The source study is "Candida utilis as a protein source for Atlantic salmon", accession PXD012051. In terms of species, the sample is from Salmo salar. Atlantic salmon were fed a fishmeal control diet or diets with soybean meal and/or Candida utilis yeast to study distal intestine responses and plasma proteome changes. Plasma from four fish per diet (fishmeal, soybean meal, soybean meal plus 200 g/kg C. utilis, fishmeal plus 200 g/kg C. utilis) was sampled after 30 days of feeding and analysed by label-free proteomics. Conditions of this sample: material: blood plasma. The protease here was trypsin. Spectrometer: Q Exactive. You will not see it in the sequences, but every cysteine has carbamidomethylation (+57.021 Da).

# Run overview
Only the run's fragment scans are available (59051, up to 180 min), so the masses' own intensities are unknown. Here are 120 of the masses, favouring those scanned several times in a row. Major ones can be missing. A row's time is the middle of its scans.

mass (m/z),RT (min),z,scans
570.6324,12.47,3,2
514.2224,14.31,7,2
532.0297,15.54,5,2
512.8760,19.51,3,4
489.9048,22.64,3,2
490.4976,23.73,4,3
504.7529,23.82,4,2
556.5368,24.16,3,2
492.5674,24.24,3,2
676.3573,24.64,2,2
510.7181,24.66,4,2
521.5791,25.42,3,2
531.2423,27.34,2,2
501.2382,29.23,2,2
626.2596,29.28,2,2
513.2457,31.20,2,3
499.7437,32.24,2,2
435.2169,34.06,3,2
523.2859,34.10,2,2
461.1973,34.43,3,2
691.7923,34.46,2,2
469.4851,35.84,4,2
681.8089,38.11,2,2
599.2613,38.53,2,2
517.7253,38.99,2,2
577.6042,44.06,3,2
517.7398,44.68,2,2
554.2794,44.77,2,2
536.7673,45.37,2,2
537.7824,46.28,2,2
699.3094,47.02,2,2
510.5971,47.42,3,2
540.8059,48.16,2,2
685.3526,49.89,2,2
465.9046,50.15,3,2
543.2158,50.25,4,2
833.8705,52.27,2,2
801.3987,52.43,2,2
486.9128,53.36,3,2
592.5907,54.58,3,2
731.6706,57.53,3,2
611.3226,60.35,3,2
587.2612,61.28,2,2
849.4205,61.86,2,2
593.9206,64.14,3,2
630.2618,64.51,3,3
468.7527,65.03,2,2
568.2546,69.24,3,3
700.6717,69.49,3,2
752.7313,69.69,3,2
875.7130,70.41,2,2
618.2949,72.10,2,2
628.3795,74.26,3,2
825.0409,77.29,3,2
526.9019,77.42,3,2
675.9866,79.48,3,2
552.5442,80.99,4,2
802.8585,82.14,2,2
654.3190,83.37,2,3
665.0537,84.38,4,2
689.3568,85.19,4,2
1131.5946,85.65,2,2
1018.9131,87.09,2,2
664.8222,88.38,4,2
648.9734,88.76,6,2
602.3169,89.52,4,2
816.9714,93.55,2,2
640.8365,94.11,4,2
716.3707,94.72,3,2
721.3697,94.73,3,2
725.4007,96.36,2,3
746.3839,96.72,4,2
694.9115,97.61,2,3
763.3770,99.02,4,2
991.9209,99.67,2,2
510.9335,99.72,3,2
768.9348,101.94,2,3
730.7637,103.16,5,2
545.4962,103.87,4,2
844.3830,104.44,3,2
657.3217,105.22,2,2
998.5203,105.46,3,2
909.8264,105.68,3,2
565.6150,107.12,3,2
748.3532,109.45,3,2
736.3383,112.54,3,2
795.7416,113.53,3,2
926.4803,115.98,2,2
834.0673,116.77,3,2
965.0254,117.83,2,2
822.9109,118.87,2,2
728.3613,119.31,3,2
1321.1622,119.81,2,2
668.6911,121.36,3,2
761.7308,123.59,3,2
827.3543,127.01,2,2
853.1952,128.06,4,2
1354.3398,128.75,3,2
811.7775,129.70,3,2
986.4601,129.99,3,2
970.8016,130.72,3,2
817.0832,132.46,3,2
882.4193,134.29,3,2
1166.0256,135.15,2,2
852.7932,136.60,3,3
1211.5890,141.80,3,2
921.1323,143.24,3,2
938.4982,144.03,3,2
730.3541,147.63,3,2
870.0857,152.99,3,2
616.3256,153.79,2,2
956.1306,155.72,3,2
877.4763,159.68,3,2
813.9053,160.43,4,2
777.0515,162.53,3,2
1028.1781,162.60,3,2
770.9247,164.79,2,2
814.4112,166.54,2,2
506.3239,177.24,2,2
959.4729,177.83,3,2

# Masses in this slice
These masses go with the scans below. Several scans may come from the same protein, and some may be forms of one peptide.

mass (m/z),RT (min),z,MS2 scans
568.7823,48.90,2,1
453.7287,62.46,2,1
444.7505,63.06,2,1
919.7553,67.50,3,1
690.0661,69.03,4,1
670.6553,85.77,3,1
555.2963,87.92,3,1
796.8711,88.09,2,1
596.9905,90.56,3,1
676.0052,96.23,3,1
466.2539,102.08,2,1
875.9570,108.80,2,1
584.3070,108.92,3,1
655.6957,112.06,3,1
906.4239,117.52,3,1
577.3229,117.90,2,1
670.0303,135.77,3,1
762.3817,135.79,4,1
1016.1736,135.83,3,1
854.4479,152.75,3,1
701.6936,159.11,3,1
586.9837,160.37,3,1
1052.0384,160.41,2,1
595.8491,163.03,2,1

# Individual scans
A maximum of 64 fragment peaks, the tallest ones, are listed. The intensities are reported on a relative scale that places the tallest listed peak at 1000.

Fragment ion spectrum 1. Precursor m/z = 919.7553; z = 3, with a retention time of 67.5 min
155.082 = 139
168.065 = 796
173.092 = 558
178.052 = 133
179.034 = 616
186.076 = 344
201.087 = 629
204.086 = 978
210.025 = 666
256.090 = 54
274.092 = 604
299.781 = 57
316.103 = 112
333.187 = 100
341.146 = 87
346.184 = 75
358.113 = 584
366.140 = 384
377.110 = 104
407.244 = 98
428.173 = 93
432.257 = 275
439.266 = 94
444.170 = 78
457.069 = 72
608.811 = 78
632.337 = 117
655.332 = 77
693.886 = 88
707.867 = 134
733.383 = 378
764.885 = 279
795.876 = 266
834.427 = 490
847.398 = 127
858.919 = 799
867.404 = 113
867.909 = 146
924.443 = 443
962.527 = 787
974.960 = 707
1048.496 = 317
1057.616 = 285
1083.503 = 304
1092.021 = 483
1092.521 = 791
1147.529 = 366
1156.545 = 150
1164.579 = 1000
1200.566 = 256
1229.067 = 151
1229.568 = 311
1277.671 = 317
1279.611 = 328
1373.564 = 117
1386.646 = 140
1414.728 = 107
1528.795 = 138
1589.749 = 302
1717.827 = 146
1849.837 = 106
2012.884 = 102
First choice: AETGSESFTMGMNHLSDKTTAEVTGR
Match confidence: 0.99
Other contenders: n/a
Protein: Cystein proteinase inhibitor protein salarin (salarin, Q70SU8)
Peak annotations:
  1164.579 y11
  858.919 y16 2+
  1092.521 y20 2+ 13C
  962.527 y9
  974.960 y18 2+
  201.087 b2
  173.092 a2
  834.427 y8
  1092.021 y20 2+
  924.443 y17 2+
  733.383 y7
  1147.529 y21-H2O 2+
  1048.496 y19 2+
  1277.671 y12
  1083.503 y20-NH3 2+
  764.885 y14 2+
  432.257 y4
  1156.545 y21 2+
  707.867 y13 2+
  632.337 y6
  1414.728 y13
  333.187 y3
  428.173 b5-H2O
  341.146 b4-H2O

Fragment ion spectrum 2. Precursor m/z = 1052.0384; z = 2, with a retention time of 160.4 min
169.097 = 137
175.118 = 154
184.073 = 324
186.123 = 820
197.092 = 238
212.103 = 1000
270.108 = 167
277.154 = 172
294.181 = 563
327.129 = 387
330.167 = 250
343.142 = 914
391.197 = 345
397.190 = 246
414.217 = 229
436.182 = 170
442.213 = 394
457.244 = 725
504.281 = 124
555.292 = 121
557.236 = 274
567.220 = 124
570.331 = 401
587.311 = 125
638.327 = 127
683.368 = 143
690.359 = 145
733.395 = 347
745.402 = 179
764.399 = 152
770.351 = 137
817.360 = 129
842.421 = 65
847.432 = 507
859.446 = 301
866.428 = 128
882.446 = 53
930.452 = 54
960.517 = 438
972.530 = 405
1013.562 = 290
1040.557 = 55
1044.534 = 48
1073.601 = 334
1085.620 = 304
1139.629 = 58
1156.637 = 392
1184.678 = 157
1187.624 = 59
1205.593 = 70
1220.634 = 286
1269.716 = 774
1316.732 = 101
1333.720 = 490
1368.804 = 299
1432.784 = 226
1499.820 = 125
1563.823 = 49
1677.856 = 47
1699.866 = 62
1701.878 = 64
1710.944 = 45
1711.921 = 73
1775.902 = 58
First choice: NVDPNMVLM(ox)LLNYLYFK
Match confidence: 0.99
Other contenders: n/a
Protein: Heparin cofactor 2 (LOC106603687, A0A1S3RLE8)
Peak annotations:
  343.142 int. PNM
  186.123 a2
  1269.716 y10-CH4SO
  457.244 y3
  294.181 y2
  847.432 y6
  1333.720 y10
  960.517 y7
  570.331 y4
  442.213 int. PNMV
  1156.637 y9-CH4SO
  327.129 int. DPN
  733.395 y5
  391.197 int. LNY
  1073.601 y8
  1220.634 y9
  197.092 b2-NH3
  1432.784 y11
  277.154 y2-NH3
  770.351 b7
  504.281 int. LLNY
  555.292 int. PNMVL
  1563.823 y12
  1677.856 y13

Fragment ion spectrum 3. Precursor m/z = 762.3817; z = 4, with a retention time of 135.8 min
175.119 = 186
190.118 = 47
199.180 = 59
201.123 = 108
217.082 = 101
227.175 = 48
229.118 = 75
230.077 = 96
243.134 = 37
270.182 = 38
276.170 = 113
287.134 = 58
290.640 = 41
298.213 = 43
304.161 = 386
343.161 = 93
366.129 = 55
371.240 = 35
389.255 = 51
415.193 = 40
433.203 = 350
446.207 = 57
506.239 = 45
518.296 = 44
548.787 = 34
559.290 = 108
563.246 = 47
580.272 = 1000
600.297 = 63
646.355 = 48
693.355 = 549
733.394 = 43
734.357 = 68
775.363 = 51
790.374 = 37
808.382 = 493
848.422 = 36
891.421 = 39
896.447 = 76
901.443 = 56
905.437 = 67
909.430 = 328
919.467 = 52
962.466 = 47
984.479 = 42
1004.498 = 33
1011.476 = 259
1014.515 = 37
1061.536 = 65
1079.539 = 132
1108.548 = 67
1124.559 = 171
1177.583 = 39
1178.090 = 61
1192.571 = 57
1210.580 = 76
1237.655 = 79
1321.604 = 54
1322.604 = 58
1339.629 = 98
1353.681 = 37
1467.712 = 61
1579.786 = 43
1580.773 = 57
First choice: FKLEQSYDLIDNLKEMGLTDLFEER
Match confidence: 0.99
Other contenders: n/a
Protein: Heparin cofactor 2 (LOC106603687, A0A1S3RLE8)
Peak annotations:
  580.272 y4
  693.355 y5
  808.382 y6
  304.161 y2
  433.203 y3
  909.430 y7
  1011.476 b8
  175.119 y1
  1124.559 b9
  1079.539 y9
  276.170 b2
  201.123 int. DL-CO
  217.082 int. TD
  1339.629 y11
  230.077 int. DN
  343.161 int. IDN
  1237.655 b10
  896.447 b7
  1210.580 y10
  229.118 int. DL
  734.357 y12 2+
  905.437 y15 2+
  1061.536 y9-H2O
  1467.712 y12
  1178.090 b20 2+ 13C
  199.180 int. LI-CO
  287.134 y2-NH3
  1322.604 y11-NH3
  1192.571 y10-H2O
  446.207 int. KEMG
  366.129 int. SYD
  1321.604 y11-H2O
  389.255 b3
  227.175 int. LI
  646.355 b5
  563.246 y4-NH3
  506.239 b8 2+
  518.296 b4
  733.394 b6
  1579.786 b13
  290.640 y4 2+
  415.193 y3-H2O
  891.421 y7-H2O
  1177.583 b20 2+
  243.134 int. LE
  790.374 y6-H2O
  371.240 b3-H2O
  1004.498 y8-H2O

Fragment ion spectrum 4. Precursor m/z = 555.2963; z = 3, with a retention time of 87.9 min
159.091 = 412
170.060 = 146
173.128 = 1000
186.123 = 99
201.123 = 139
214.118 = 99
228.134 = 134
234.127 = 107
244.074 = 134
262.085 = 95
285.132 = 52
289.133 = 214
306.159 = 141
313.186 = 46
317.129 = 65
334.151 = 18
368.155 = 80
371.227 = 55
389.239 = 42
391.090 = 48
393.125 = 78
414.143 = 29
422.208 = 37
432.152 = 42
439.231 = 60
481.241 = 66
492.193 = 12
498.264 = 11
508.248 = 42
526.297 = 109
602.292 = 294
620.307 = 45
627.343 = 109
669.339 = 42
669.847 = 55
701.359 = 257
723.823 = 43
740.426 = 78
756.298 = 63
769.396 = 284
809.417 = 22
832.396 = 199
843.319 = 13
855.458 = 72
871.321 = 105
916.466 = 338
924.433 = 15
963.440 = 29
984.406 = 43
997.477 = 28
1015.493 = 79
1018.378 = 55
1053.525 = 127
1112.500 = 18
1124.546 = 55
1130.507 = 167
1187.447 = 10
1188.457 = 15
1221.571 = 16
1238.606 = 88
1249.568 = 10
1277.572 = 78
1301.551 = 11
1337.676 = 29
First choice: INVVNAHFGFNLYR
Match confidence: 0.99
Other contenders: n/a
Protein: Heparin cofactor 2 (LOC106603687, A0A1S3RLE8)
Peak annotations:
  916.466 y7
  769.396 y6
  228.134 b2
  1053.525 y8
  1238.606 y10
  669.847 y11 2+ 13C
  669.339 y11 2+
  1337.676 y11
  1221.571 y10-NH3
Likely also present: TVWFDCDLTHEIK (3+), giving b2 201.123, y3 389.239, y4 526.297, y5 627.343, y6 740.426, y7 855.458, y9 1130.507, y10 1277.572

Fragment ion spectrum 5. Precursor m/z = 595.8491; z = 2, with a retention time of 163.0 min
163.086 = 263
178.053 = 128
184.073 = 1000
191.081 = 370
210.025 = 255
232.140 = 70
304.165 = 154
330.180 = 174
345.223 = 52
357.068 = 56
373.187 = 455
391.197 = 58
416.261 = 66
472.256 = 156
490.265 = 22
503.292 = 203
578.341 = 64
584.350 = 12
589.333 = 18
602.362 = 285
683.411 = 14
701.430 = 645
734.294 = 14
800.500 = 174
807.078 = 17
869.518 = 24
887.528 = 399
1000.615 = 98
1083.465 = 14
First choice: (carb)-FLSVVVSALGR
Match confidence: 0.85
Other contenders: n/a
Protein: a variant or close relative of Hemoglobin subunit beta (hbb, Q91473)
Peak annotations:
  701.430 y7
  373.187 b3-H2O
  887.528 y9
  191.081 b1
  602.362 y6
  163.086 a1
  503.292 y5
  800.500 y8
  472.256 b4-H2O
  304.165 b2
  1000.615 y10
  232.140 y2
  416.261 y4
  391.197 b3
  345.223 y3
  869.518 y9-H2O
  490.265 b4
  589.333 b5
  584.350 y6-H2O

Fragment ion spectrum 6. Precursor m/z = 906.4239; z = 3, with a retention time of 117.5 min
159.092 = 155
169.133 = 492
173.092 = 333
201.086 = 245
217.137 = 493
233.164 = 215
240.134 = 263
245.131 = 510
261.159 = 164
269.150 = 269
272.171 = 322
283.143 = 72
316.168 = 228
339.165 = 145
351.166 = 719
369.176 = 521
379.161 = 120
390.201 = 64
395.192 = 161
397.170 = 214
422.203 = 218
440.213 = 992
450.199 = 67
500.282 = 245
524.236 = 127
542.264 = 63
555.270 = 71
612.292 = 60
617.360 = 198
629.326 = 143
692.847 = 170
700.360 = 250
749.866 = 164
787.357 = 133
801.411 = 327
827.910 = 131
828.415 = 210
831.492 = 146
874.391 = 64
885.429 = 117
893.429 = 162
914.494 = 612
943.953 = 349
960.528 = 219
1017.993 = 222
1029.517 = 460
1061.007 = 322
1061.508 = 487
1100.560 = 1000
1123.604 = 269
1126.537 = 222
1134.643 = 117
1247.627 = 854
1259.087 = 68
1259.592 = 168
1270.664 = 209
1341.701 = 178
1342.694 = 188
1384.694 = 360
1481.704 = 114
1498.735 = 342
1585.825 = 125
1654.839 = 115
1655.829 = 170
First choice: AEN(-nh3)GLESFTMGVNHFADLTAEEVPR
Match confidence: 0.70
Other contenders: n/a
Protein: Cystein proteinase inhibitor protein salarin (salarin, Q70SU8), if the peptide is right
Peak annotations:
  1100.560 y10
  1247.627 y11
  914.494 y8
  1061.508 y19 2+ 13C
  1029.517 y9
  1384.694 y12
  943.953 y17 2+
  1498.735 y13
  173.092 a2
  801.411 y7
  1061.007 y19 2+
  272.171 y2
  700.360 y6
  201.086 b2
  500.282 y4
  397.170 int. EN(-nh3)GL
  828.415 y15 2+ 13C
  692.847 y12 2+
  1655.829 y15 13C
  1259.592 y23 2+ 13C
  749.866 y13 2+
  893.429 y16 2+
  629.326 y5
  827.910 y15 2+
  1654.839 y15
  1481.704 y13-NH3
  1259.087 y23 2+
  450.199 b5-H2O
  542.264 y10-NH3 2+
  612.292 y5-NH3

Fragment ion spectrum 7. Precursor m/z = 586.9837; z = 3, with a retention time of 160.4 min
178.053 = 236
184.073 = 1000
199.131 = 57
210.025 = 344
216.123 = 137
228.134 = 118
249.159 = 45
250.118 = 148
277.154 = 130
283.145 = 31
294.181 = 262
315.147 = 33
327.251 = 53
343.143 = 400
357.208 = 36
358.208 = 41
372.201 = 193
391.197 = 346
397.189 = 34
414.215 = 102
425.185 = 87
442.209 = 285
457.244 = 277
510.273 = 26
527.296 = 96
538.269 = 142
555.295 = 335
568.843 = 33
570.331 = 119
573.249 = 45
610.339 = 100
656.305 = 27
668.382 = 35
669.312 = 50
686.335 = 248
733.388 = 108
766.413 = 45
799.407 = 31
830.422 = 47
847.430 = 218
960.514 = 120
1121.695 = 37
Relative to scan 2, the neutral mass is about 344.13 Da lighter. Shared peaks include that scan's y2, y3, y4, y5, y6 and y7.
First choice: PNMVLMLLNYLYFK
Match confidence: 0.99
Other contenders: n/a
Protein: Heparin cofactor 2 (LOC106603687, A0A1S3RLE8)
Peak annotations:
  343.143 b3
  391.197 int. LNY
  555.295 b5
  442.209 b4
  457.244 y3
  294.181 y2
  686.335 b6
  847.430 y6
  538.269 b5-NH3
  277.154 y2-NH3
  960.514 y7
  570.331 y4
  228.134 int. LN
  733.388 y5
  414.215 a4
  527.296 a5
  425.185 b4-NH3
  669.312 b6-NH3
  830.422 y6-NH3
  315.147 a3
  799.407 b7

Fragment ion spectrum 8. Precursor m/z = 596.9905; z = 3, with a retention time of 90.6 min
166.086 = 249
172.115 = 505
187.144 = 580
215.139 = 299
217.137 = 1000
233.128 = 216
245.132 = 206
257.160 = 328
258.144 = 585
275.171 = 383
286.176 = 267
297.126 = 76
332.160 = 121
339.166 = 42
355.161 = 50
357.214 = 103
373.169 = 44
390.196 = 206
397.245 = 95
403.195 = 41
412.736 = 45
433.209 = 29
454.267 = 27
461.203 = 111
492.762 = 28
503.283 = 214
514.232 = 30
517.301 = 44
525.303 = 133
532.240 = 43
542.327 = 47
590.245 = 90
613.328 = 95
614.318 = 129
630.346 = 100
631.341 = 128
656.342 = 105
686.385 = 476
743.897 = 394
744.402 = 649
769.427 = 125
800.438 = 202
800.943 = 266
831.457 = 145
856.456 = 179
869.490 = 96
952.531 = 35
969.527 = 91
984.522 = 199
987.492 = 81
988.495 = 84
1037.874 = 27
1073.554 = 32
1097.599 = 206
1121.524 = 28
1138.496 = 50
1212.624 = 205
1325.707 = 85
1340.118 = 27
First choice: unidentified

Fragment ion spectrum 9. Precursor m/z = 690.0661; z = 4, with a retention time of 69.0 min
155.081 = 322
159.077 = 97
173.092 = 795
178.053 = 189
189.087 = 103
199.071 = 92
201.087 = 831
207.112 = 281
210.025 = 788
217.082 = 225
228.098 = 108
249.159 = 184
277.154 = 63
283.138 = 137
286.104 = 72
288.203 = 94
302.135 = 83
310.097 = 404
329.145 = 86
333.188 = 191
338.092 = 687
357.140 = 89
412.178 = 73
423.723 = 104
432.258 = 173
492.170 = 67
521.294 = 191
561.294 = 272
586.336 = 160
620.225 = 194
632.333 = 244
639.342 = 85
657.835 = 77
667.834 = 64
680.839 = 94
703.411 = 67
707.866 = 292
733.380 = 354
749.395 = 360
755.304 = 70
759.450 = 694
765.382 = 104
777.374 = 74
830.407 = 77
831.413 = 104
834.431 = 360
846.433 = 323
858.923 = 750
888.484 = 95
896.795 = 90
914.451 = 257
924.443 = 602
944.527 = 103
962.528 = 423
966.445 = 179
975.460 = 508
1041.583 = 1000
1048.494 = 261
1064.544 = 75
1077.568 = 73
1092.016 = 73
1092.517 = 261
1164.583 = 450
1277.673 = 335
Same neutral mass as scan 1, at another charge, but 2 min later. The peaks in common include scan 1's y9, y11, y12, y13 2+, y16 2+, y17 2+, y19 2+ and y20 2+.
First choice: AETGSESFTMGMNHLSDKTTAEVTGR
Match confidence: 0.99
Other contenders: n/a
Protein: Cystein proteinase inhibitor protein salarin (salarin, Q70SU8)
Peak annotations:
  201.087 b2
  173.092 a2
  858.923 y16 2+
  924.443 y17 2+
  1164.583 y11
  962.528 y9
  834.431 y8
  733.380 y7
  1277.673 y12
  707.866 y13 2+
  561.294 y5
  1048.494 y19 2+
  632.333 y6
  217.082 int. SE
  333.188 y3
  966.445 y18-NH3 2+
  432.258 y4
  944.527 y9-H2O
  189.087 int. SE-CO
  159.077 int. TG
  199.071 int. SE-H2O
  639.342 y12 2+
  302.135 b3
  830.407 y15 2+
  1077.568 y10
  1092.016 y20 2+

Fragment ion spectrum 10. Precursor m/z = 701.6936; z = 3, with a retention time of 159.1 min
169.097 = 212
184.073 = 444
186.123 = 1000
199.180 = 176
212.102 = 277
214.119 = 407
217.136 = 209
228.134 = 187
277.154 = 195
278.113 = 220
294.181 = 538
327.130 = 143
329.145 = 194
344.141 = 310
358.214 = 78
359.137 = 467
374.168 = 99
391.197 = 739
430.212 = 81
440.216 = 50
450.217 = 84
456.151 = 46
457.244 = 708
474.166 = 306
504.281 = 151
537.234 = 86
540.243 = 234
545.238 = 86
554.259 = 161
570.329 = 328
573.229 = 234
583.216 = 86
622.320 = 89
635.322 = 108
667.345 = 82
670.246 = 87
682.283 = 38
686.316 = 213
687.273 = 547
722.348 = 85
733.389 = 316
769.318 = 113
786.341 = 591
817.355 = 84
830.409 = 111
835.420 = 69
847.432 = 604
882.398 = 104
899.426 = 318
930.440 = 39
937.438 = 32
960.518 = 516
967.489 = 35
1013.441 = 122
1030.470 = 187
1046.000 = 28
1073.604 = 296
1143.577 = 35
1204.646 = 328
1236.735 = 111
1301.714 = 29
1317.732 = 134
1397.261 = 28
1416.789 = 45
The same neutral mass as scan 2, in a different charge state. A modification may sit on another residue here, which would move the fragments between the two sites. Recurring here: scan 2's y2, y3, y4, y5, y6, y7 and y8.
First choice: NVDPNM(ox)VLMLLNYLYFK
Match confidence: 0.99
Other contenders: n/a
Protein: Heparin cofactor 2 (LOC106603687, A0A1S3RLE8)
Peak annotations:
  186.123 a2
  391.197 int. LNY
  457.244 y3
  847.432 y6
  786.341 b7
  687.273 b6
  294.181 y2
  960.518 y7
  359.137 int. PNM(ox)
  214.119 b2
  1204.646 y9
  570.329 y4
  899.426 b8
  733.389 y5
  474.166 int. DPNM(ox)
  1073.604 y8
  212.102 int. PN
  540.243 b5
  278.113 int. NY
  277.154 y2-NH3
  329.145 b3
  1030.470 b9
  228.134 int. LN
  554.259 int. NYLY
  504.281 int. LLNY
  327.130 int. DPN
  1317.732 y10
  1013.441 b9-NH3
  769.318 b7-NH3
  830.409 y6-NH3
  882.398 b8-NH3
  670.246 b6-NH3
  722.348 b7-CH4SO
  358.214 int. LML
  440.216 y3-NH3
  1416.789 y11

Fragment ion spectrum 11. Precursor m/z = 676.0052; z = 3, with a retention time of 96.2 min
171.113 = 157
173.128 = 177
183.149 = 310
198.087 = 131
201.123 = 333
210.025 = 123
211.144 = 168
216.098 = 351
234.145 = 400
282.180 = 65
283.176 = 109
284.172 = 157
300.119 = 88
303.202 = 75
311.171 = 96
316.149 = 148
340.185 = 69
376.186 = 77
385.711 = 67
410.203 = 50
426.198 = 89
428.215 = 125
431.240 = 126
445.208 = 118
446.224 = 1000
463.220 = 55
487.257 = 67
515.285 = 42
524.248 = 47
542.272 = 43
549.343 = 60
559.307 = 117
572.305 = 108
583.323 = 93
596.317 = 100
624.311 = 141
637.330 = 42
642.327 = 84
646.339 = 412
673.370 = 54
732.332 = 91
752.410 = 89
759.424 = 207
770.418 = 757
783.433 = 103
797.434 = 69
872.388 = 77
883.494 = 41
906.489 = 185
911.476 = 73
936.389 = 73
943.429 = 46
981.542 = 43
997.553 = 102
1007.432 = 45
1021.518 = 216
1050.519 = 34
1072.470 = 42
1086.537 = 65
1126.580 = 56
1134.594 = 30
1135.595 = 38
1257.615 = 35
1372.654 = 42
First choice: GLGQGGALDMENIPLEFHK
Match confidence: 0.99
Other contenders: n/a
Protein: Heparin cofactor 2 (LOC106603687, A0A1S3RLE8)
Peak annotations:
  770.418 y6
  284.172 y2
  171.113 b2
  624.311 int. PLEFH
  431.240 y3
  997.553 y8
  752.410 y6-H2O
  340.185 int. PLE
  385.711 y6 2+
  487.257 int. PLEF
  1126.580 y9
  673.370 y5
  524.248 b7-NH3
  542.272 y4-H2O
  1372.654 y11
  637.330 b8-NH3
  883.494 y7
  1257.615 y10
Likely also present: GASLDFISLPDSK (2+), giving b3 216.098, y2 234.145, y4 446.224, y5 559.307, y6 646.339, y7 759.424, y8 906.489, y9 1021.518

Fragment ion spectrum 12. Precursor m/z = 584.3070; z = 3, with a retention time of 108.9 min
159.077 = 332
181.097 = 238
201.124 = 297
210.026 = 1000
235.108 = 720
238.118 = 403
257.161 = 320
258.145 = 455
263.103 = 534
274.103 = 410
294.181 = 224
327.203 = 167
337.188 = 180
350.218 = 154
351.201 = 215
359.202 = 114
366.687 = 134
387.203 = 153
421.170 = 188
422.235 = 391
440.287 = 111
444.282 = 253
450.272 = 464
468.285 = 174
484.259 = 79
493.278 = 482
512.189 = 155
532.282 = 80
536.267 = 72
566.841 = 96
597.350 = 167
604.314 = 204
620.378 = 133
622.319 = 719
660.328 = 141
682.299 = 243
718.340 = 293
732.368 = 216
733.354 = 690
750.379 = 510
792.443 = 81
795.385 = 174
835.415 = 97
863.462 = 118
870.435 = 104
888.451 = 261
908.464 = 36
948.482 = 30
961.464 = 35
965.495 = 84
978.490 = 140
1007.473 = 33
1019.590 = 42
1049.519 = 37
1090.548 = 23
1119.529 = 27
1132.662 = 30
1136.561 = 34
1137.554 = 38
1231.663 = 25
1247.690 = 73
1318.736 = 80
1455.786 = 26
First choice: LGPTVFSADIQEAFQK
Match confidence: 0.99
Other contenders: n/a
Protein: Hemoglobin subunit beta (hbb, Q91473) (or a close relative)
Peak annotations:
  235.108 int. FS
  622.319 y5
  733.354 y6-NH3
  750.379 y6
  493.278 y4
  450.272 b5-H2O
  258.145 y2-NH3
  422.235 y3
  257.161 y2-H2O
  201.124 int. TV
  888.451 b9
  732.368 y6-H2O
  351.201 b4-H2O
  604.314 y5-H2O
  421.170 int. FSAD
  468.285 b5
  978.490 y8
  366.687 y6-H2O 2+
  863.462 y7
  440.287 a5
  870.435 b9-H2O
  1049.519 y9
  961.464 y8-NH3
  1136.561 y10
  1119.529 y10-NH3
Likely also present: SADMQHLGILGPMIHADIGDKVNIVFK (5+), giving b2 159.077, b3 274.103, y2 294.181, y5 620.378, y9 1019.590, y12 1318.736

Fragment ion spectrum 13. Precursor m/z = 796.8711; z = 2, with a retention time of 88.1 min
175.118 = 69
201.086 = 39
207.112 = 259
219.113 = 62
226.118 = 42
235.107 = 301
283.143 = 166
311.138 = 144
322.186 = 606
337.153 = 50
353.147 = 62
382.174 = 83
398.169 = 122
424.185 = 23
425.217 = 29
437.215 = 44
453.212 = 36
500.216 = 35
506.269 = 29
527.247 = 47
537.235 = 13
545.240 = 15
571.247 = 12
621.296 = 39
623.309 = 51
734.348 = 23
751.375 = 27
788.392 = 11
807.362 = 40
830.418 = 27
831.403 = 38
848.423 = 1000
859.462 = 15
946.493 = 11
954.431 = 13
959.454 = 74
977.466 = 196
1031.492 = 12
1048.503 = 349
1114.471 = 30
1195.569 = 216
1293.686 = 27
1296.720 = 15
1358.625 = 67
First choice: AYYFAEPQSVDFR
Match confidence: 0.99
Other contenders: n/a
Protein: Heparin cofactor 2 (LOC106603687, A0A1S3RLE8)
Peak annotations:
  848.423 y7
  322.186 y2
  1048.503 y9
  235.107 b2
  207.112 a2
  1195.569 y10
  977.466 y8
  283.143 int. YF-CO
  311.138 int. YF
  398.169 b3
  382.174 int. YFA
  959.454 y8-H2O
  175.118 y1
  1358.625 y11
  219.113 int. FA
  623.309 y5
  527.247 int. PQSVD
  437.215 y3
  226.118 int. PQ
  201.086 int. AE
  831.403 y7-NH3
  830.418 y7-H2O
  751.375 y6
  734.348 y6-NH3
  545.240 b4

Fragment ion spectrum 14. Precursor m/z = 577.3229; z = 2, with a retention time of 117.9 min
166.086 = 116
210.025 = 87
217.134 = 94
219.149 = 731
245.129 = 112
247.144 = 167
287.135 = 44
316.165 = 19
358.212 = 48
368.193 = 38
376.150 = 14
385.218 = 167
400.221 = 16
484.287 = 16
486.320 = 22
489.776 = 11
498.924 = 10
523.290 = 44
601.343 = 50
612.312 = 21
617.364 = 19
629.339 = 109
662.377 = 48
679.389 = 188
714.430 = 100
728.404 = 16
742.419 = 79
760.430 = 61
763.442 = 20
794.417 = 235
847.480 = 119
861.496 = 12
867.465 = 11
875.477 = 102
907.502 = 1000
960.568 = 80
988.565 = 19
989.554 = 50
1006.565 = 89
First choice: FVIDRPFLF
Match confidence: 0.99
Other contenders: n/a
Protein: Heparin cofactor 2 (LOC106603687, A0A1S3RLE8)
Peak annotations:
  907.502 y7
  219.149 a2
  794.417 y6
  679.389 y5
  247.144 b2
  385.218 int. IDR
  847.480 a7
  166.086 y1
  245.129 int. PF
  875.477 b7
  217.134 int. PF-CO
  1006.565 y8
  960.568 a8
  989.554 y8-NH3
  358.212 int. PFL
  523.290 y4
  988.565 b8
  484.287 int. VIDR
  728.404 b6

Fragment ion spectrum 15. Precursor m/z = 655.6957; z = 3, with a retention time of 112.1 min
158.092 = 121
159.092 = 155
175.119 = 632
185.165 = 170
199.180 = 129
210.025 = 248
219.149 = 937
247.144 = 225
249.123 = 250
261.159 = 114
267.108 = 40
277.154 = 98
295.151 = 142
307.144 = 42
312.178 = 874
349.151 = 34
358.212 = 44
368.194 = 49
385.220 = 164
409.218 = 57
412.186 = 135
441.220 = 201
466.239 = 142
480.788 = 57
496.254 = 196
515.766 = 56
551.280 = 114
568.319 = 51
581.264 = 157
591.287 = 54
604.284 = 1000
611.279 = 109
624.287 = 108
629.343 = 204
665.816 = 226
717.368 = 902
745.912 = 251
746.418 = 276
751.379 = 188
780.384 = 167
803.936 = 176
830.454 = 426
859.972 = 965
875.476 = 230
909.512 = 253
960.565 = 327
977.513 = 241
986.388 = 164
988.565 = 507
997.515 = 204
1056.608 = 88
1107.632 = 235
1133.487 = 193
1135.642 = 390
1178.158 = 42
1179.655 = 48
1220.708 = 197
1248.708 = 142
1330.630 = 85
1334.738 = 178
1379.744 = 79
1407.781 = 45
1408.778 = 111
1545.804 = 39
Relative to scan 14, the neutral mass is about 811.43 Da heavier. Recurring here: scan 14's b2, b7 and b8. Shifted by that mass: that scan's y1 to 977.513 (y7 here), y4 to 1334.738 (y10 here).
First choice: FVIDRPFLFLIYEHR
Match confidence: 0.99
Other contenders: n/a
Protein: Heparin cofactor 2 (LOC106603687, A0A1S3RLE8)
Peak annotations:
  604.284 y4
  859.972 y13 2+
  219.149 a2
  717.368 y5
  312.178 y2
  175.119 y1
  988.565 b8
  830.454 y6
  1135.642 b9
  960.565 a8
  746.418 y11 2+ 13C
  909.512 y14 2+
  745.912 y11 2+
  977.513 y7
  1107.632 a9
  875.476 b7
  247.144 b2
  441.220 y3
  1334.738 y10
  385.220 int. IDR
  1248.708 b10
  295.151 y2-NH3
  158.092 y1-NH3
  261.159 int. FL
  277.154 int. IY
  568.319 b9 2+
  358.212 int. PFL
  267.108 int. EH

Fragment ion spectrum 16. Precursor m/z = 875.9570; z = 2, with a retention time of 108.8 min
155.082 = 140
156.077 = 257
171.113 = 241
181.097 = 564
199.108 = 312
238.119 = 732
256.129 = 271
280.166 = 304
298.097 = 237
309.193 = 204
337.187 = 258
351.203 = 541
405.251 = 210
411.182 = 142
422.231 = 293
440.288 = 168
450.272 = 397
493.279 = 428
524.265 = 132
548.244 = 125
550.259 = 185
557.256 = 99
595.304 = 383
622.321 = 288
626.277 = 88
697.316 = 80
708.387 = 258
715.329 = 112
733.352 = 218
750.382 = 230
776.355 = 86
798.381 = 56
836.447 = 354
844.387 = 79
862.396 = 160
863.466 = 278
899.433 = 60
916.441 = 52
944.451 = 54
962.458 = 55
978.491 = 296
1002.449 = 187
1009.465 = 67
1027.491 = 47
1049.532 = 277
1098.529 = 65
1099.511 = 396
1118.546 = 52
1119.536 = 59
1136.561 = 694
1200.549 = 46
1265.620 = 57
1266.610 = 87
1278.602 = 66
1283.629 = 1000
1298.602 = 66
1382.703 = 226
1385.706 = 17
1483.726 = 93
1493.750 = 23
Same neutral mass as scan 12, at another charge and at about the same time. Recurring here: that scan's y4, y5, y6, y7, y8, y9 and y10.
First choice: LGPTVFSADIQEAFQK
Match confidence: 0.99
Other contenders: n/a
Protein: Hemoglobin subunit beta (hbb, Q91473) (or a close relative)
Peak annotations:
  1283.629 y11
  238.119 int. GPT-H2O
  1136.561 y10
  181.097 int. PT-H2O
  351.203 b4-H2O
  493.279 y4
  450.272 b5-H2O
  199.108 int. PT
  978.491 y8
  622.321 y5
  863.466 y7
  1049.532 y9
  256.129 int. GPT
  171.113 b2
  750.382 y6
  1382.703 y12
  733.352 y6-NH3
  155.082 int. GP
  1266.610 y11-NH3
  1119.536 y10-NH3
  1265.620 y11-H2O
  1118.546 y10-H2O
Likely also present: GYGEVLTTCCGEAEAQTCFDTKK (3+), giving y6 798.381, y7 899.433, y8 1027.491, y9 1098.529, y11 1298.602

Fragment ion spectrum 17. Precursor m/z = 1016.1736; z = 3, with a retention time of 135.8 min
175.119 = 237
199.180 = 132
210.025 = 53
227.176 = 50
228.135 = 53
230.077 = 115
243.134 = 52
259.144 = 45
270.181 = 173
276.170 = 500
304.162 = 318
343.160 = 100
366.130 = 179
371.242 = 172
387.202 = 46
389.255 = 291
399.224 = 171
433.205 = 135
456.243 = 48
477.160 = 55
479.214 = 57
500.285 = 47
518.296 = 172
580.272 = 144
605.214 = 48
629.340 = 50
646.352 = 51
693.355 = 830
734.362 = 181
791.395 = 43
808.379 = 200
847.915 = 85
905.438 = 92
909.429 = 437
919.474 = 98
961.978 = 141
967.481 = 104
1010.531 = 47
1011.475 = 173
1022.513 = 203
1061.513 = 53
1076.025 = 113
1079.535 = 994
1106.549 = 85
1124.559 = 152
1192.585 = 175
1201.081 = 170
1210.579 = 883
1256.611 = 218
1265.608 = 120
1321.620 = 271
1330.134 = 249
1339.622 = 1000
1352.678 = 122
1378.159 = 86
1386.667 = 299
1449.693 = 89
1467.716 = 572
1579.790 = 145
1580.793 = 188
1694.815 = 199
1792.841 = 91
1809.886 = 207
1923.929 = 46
Same neutral mass as scan 3, at another charge and at about the same time. The peaks in common include that scan's y6, y7, y9, y10, y11, y12, y12 2+ and y15 2+.
First choice: FKLEQSYDLIDNLKEMGLTDLFEER
Match confidence: 0.99
Other contenders: n/a
Protein: Heparin cofactor 2 (LOC106603687, A0A1S3RLE8)
Peak annotations:
  1339.622 y11
  1079.535 y9
  1210.579 y10
  693.355 y5
  1467.716 y12
  276.170 b2
  909.429 y7
  304.162 y2
  389.255 b3
  1321.620 y11-H2O
  175.119 y1
  1256.611 y21-NH3 2+
  1809.886 y15
  1022.513 y8
  808.379 y6
  1694.815 y14
  1580.793 y13
  734.362 y12 2+
  366.130 int. SYD
  1011.475 b8
  371.242 b3-H2O
  518.296 b4
  1201.081 y20 2+
  1124.559 b9
  1579.790 b13
  580.272 y4
  961.978 y16 2+
  433.205 y3
  199.180 int. LI-CO
  1352.678 b11
  230.077 int. DN
  1076.025 y18 2+
  343.160 int. IDN
  905.438 y15 2+
  1792.841 y15-NH3
  1449.693 b12-NH3
  1106.549 b9-H2O
  847.915 y14 2+
  479.214 int. SYDL
  1061.513 y9-H2O
  228.135 int. NL
  243.134 int. LE
  646.352 b5
  227.176 int. LI
  456.243 int. LIDN
  500.285 b4-H2O
  259.144 b2-NH3

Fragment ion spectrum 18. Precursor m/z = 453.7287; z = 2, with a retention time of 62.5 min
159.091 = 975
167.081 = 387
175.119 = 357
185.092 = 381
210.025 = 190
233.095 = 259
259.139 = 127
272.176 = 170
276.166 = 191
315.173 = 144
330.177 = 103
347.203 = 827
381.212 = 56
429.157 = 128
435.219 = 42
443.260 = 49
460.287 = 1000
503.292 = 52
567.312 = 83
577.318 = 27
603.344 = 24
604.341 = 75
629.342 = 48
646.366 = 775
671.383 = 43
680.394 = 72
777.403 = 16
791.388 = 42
First choice: EMWLATR
Match confidence: 0.99
Other contenders: n/a
Protein: Cystein proteinase inhibitor protein salarin (salarin, Q70SU8)
Peak annotations:
  460.287 y4
  159.091 imm. W
  347.203 y3
  646.366 y5
  175.119 y1
  233.095 a2
  276.166 y2
  315.173 y5-NH3 2+
  429.157 b3-H2O
  259.139 y2-NH3
  330.177 y3-NH3
  443.260 y4-NH3
  629.342 y5-NH3
  777.403 y6

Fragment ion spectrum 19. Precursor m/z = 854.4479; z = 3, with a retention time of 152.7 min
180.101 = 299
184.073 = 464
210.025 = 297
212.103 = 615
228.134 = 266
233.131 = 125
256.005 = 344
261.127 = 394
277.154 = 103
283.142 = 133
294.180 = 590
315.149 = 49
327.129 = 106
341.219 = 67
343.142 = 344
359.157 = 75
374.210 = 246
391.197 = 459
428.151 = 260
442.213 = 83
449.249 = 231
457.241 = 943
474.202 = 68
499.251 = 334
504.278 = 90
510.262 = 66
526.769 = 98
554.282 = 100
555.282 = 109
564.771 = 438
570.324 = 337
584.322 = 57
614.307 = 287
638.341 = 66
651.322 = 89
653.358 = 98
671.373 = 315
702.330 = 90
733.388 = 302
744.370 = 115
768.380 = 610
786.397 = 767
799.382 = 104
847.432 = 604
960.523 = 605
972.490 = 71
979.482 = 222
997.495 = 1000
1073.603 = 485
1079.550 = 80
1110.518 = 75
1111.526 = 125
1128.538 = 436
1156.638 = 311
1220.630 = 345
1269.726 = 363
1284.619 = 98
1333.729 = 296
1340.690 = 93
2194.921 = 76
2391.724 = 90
First choice: ESLKNVDPNMVLM(ox)LLNYLYFK via the M+1 peak
Match confidence: 0.99
Other contenders: n/a
Protein: Heparin cofactor 2 (LOC106603687, A0A1S3RLE8)
Peak annotations:
  997.495 b9
  457.241 y3
  786.397 b7
  212.103 int. PN
  768.380 b7-H2O
  960.523 y7
  847.432 y6
  294.180 y2
  1073.603 y8
  391.197 int. LNY
  564.771 b10 2+
  1128.538 b10
  261.127 int. LM(ox)
  1269.726 y10-CH4SO
  1220.630 y9
  343.142 int. PNM
  570.324 y4
  499.251 b9 2+
  671.373 b6
  1156.638 y9-CH4SO
  733.388 y5
  1333.729 y10
  614.307 b11 2+
  228.134 int. LN
  374.210 int. LM(ox)L
  979.482 b9-H2O
  1111.526 b10-NH3
  233.131 int. LM(ox)-CO
  744.370 b13 2+
  555.282 b5-NH3
  327.129 int. DPN
  277.154 y2-NH3
  653.358 b6-H2O
  1340.690 b12
  702.330 int. PNMVLM(ox)
  504.278 int. LLNY
  442.213 int. PNMV
  1110.518 b10-H2O
  341.219 int. LLN

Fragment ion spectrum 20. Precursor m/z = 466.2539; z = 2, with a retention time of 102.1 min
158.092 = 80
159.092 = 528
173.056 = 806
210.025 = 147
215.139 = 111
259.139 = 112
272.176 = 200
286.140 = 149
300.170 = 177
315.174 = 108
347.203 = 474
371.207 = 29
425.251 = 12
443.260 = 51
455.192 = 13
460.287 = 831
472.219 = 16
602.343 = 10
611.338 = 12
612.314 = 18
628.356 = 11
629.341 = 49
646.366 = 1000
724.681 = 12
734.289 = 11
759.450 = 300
First choice: (carb)-EIWLATR
Match confidence: 0.90
Other contenders: n/a
Protein: Cystein proteinase inhibitor protein salarin (salarin, Q70SU8)
Peak annotations:
  646.366 y5
  460.287 y4
  173.056 b1
  159.092 imm. W
  347.203 y3
  759.450 y6
  272.176 int. IW-CO
  300.170 int. IW
  286.140 b2
  259.139 y2-NH3
  315.174 y5-NH3 2+
  158.092 y1-NH3
  443.260 y4-NH3
  629.341 y5-NH3
  371.207 int. WLA
  472.219 b3
  628.356 y5-H2O

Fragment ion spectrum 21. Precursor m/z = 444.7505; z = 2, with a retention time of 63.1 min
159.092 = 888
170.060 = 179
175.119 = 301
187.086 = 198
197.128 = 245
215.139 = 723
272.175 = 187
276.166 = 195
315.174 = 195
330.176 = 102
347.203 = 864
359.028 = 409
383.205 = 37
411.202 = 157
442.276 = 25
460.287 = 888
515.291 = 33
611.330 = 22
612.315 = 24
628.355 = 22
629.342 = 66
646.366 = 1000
Against scan 20, this peptide measures about 43.01 Da lighter. Recurring here: scan 20's y3, y4 and y5.
First choice: EIWLATR
Match confidence: 0.99
Other contenders: n/a
Protein: Cystein proteinase inhibitor protein salarin (salarin, Q70SU8)
Peak annotations:
  646.366 y5
  159.092 imm. W
  460.287 y4
  347.203 y3
  215.139 a2
  175.119 y1
  276.166 y2
  315.174 y5-NH3 2+
  411.202 b3-H2O
  330.176 y3-NH3
  629.342 y5-NH3
  442.276 y4-H2O
  628.355 y5-H2O

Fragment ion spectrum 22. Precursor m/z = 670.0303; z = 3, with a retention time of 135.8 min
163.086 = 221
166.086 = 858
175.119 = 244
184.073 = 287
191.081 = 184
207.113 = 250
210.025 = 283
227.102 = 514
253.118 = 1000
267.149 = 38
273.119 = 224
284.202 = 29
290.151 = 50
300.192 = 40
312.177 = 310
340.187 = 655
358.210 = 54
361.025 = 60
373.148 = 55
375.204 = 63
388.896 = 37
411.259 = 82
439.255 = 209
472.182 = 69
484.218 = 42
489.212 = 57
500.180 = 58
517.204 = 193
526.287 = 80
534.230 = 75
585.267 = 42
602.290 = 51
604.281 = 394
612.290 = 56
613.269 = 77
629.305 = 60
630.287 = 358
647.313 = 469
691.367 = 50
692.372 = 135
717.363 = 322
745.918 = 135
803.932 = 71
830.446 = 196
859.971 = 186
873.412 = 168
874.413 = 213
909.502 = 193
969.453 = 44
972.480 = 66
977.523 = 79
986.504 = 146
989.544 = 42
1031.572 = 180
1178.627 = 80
Relative to scan 15, the neutral mass is about 43.00 Da heavier. Recurring here: scan 15's y2, y4, y5, y6, y7, y11 2+, y13 2+ and y14 2+. Moved by the same mass: scan 15's b2 to 290.151, b8 to 1031.572, b9 to 1178.627.
First choice: (carb)-FVIDRPFLFLIYEHR
Match confidence: 0.90
Other contenders: n/a
Protein: Heparin cofactor 2 (LOC106603687, A0A1S3RLE8)
Peak annotations:
  604.281 y4
  717.363 y5
  312.177 y2
  175.119 y1
  163.086 a1
  830.446 y6
  909.502 y14 2+
  859.971 y13 2+
  191.081 b1
  1031.572 b8
  745.918 y11 2+
  1178.627 b9
  977.523 y7
  358.210 int. PFL
  290.151 b2

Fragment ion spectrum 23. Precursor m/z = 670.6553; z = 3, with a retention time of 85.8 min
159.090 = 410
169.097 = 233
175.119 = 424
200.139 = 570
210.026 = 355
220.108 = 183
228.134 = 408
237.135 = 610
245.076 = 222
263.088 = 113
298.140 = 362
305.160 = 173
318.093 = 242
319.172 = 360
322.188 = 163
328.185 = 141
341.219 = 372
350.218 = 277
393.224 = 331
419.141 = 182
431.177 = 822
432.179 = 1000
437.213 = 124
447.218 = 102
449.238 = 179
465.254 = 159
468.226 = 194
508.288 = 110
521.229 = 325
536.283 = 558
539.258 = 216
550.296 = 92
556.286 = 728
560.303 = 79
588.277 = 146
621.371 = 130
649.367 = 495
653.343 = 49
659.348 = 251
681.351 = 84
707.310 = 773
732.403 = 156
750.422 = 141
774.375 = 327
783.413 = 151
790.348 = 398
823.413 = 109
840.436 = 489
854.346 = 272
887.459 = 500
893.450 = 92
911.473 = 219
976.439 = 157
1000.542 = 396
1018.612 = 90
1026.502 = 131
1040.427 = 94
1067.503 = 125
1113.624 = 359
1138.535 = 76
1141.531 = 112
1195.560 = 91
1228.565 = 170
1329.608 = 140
First choice: ADTKAYYFAEPQSVDFR via the M+2 peak
Match confidence: 0.75
Other contenders: n/a
Protein: Heparin cofactor 2 (LOC106603687, A0A1S3RLE8), if the peptide is right
Peak annotations:
  536.283 y4
  175.119 y1
  305.160 y2-NH3
  322.188 y2
  437.213 y3
  1195.560 y10

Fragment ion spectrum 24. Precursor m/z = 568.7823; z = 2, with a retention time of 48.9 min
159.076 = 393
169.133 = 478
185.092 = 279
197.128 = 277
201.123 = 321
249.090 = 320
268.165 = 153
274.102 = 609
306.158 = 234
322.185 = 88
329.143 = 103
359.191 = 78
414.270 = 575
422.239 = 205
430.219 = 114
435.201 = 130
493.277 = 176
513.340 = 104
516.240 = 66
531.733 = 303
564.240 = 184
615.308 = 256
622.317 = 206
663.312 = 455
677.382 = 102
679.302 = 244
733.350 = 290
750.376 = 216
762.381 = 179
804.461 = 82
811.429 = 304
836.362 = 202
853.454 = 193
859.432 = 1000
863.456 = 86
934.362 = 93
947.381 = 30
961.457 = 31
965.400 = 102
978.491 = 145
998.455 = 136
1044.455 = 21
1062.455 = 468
Compared with scan 12, this peptide measures about 614.35 Da lighter. Shared peaks include that scan's y3, y4, y5, y6, y7 and y8. Shifted by that mass: that scan's b9 to 274.102 (b3 here).
First choice: SADIQEAFQK
Match confidence: 0.99
Other contenders: n/a
Protein: Hemoglobin subunit beta (hbb, Q91473) (or a close relative)
Peak annotations:
  274.102 b3
  159.076 b2
  733.350 y6-NH3
  750.376 y6
  622.317 y5
  422.239 y3
  493.277 y4
  978.491 y8
  329.143 int. QEA
  863.456 y7
  961.457 y8-NH3

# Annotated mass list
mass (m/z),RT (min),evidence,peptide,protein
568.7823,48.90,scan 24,SADIQEAFQK,hbb (or a close relative)
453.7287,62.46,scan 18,EMWLATR,salarin
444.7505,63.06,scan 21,EIWLATR,salarin
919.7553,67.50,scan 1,AETGSESFTMGMNHLSDKTTAEVTGR,salarin
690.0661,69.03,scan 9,AETGSESFTMGMNHLSDKTTAEVTGR,salarin
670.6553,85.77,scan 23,ADTKAYYFAEPQSVDFR via the M+2 peak (uncertain),"Heparin cofactor 2 (A0A1S3RLE8), if the peptide is right"
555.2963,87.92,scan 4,INVVNAHFGFNLYR,Heparin cofactor 2 (A0A1S3RLE8)
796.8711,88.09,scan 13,AYYFAEPQSVDFR,Heparin cofactor 2 (A0A1S3RLE8)
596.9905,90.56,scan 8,unlabelled,-
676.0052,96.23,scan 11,GLGQGGALDMENIPLEFHK,Heparin cofactor 2 (A0A1S3RLE8)
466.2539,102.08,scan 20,(carb)-EIWLATR,salarin
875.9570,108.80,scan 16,LGPTVFSADIQEAFQK,hbb (or a close relative)
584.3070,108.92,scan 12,LGPTVFSADIQEAFQK,hbb (or a close relative)
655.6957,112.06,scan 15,FVIDRPFLFLIYEHR,Heparin cofactor 2 (A0A1S3RLE8)
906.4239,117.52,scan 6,AEN(-nh3)GLESFTMGVNHFADLTAEEVPR (uncertain),"salarin, if the peptide is right"
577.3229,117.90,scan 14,FVIDRPFLF,Heparin cofactor 2 (A0A1S3RLE8)
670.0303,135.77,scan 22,(carb)-FVIDRPFLFLIYEHR,Heparin cofactor 2 (A0A1S3RLE8)
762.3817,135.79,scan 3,FKLEQSYDLIDNLKEMGLTDLFEER,Heparin cofactor 2 (A0A1S3RLE8)
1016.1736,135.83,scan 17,FKLEQSYDLIDNLKEMGLTDLFEER,Heparin cofactor 2 (A0A1S3RLE8)
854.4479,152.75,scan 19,ESLKNVDPNMVLM(ox)LLNYLYFK via the M+1 peak,Heparin cofactor 2 (A0A1S3RLE8)
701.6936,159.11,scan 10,NVDPNM(ox)VLMLLNYLYFK,Heparin cofactor 2 (A0A1S3RLE8)
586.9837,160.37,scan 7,PNMVLMLLNYLYFK,Heparin cofactor 2 (A0A1S3RLE8)
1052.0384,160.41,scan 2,NVDPNMVLM(ox)LLNYLYFK,Heparin cofactor 2 (A0A1S3RLE8)
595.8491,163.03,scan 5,(carb)-FLSVVVSALGR,a variant or close relative of hbb

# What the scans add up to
- Scans 1, 9, 18, 20 and 21: 3 peptides of Cystein proteinase inhibitor protein salarin (salarin, Q70SU8). These scans cover residues 56-62, 135-141 and 235-260 of its 342 residues. Scan 6 may belong here too.
- Scans 2, 3, 4, 7, 10, 11, 13, 14, 15, 17, 19 and 22: 9 peptides of Heparin cofactor 2 (LOC106603687, A0A1S3RLE8). These scans cover residues 45-63, 140-153, 256-268, 290-310, 411-435 and 483-497 of its 513 residues. Scan 23 may belong here too.
- Scans 5, 12, 16 and 24: 3 peptides of Hemoglobin subunit beta (hbb, Q91473) or of its close relatives.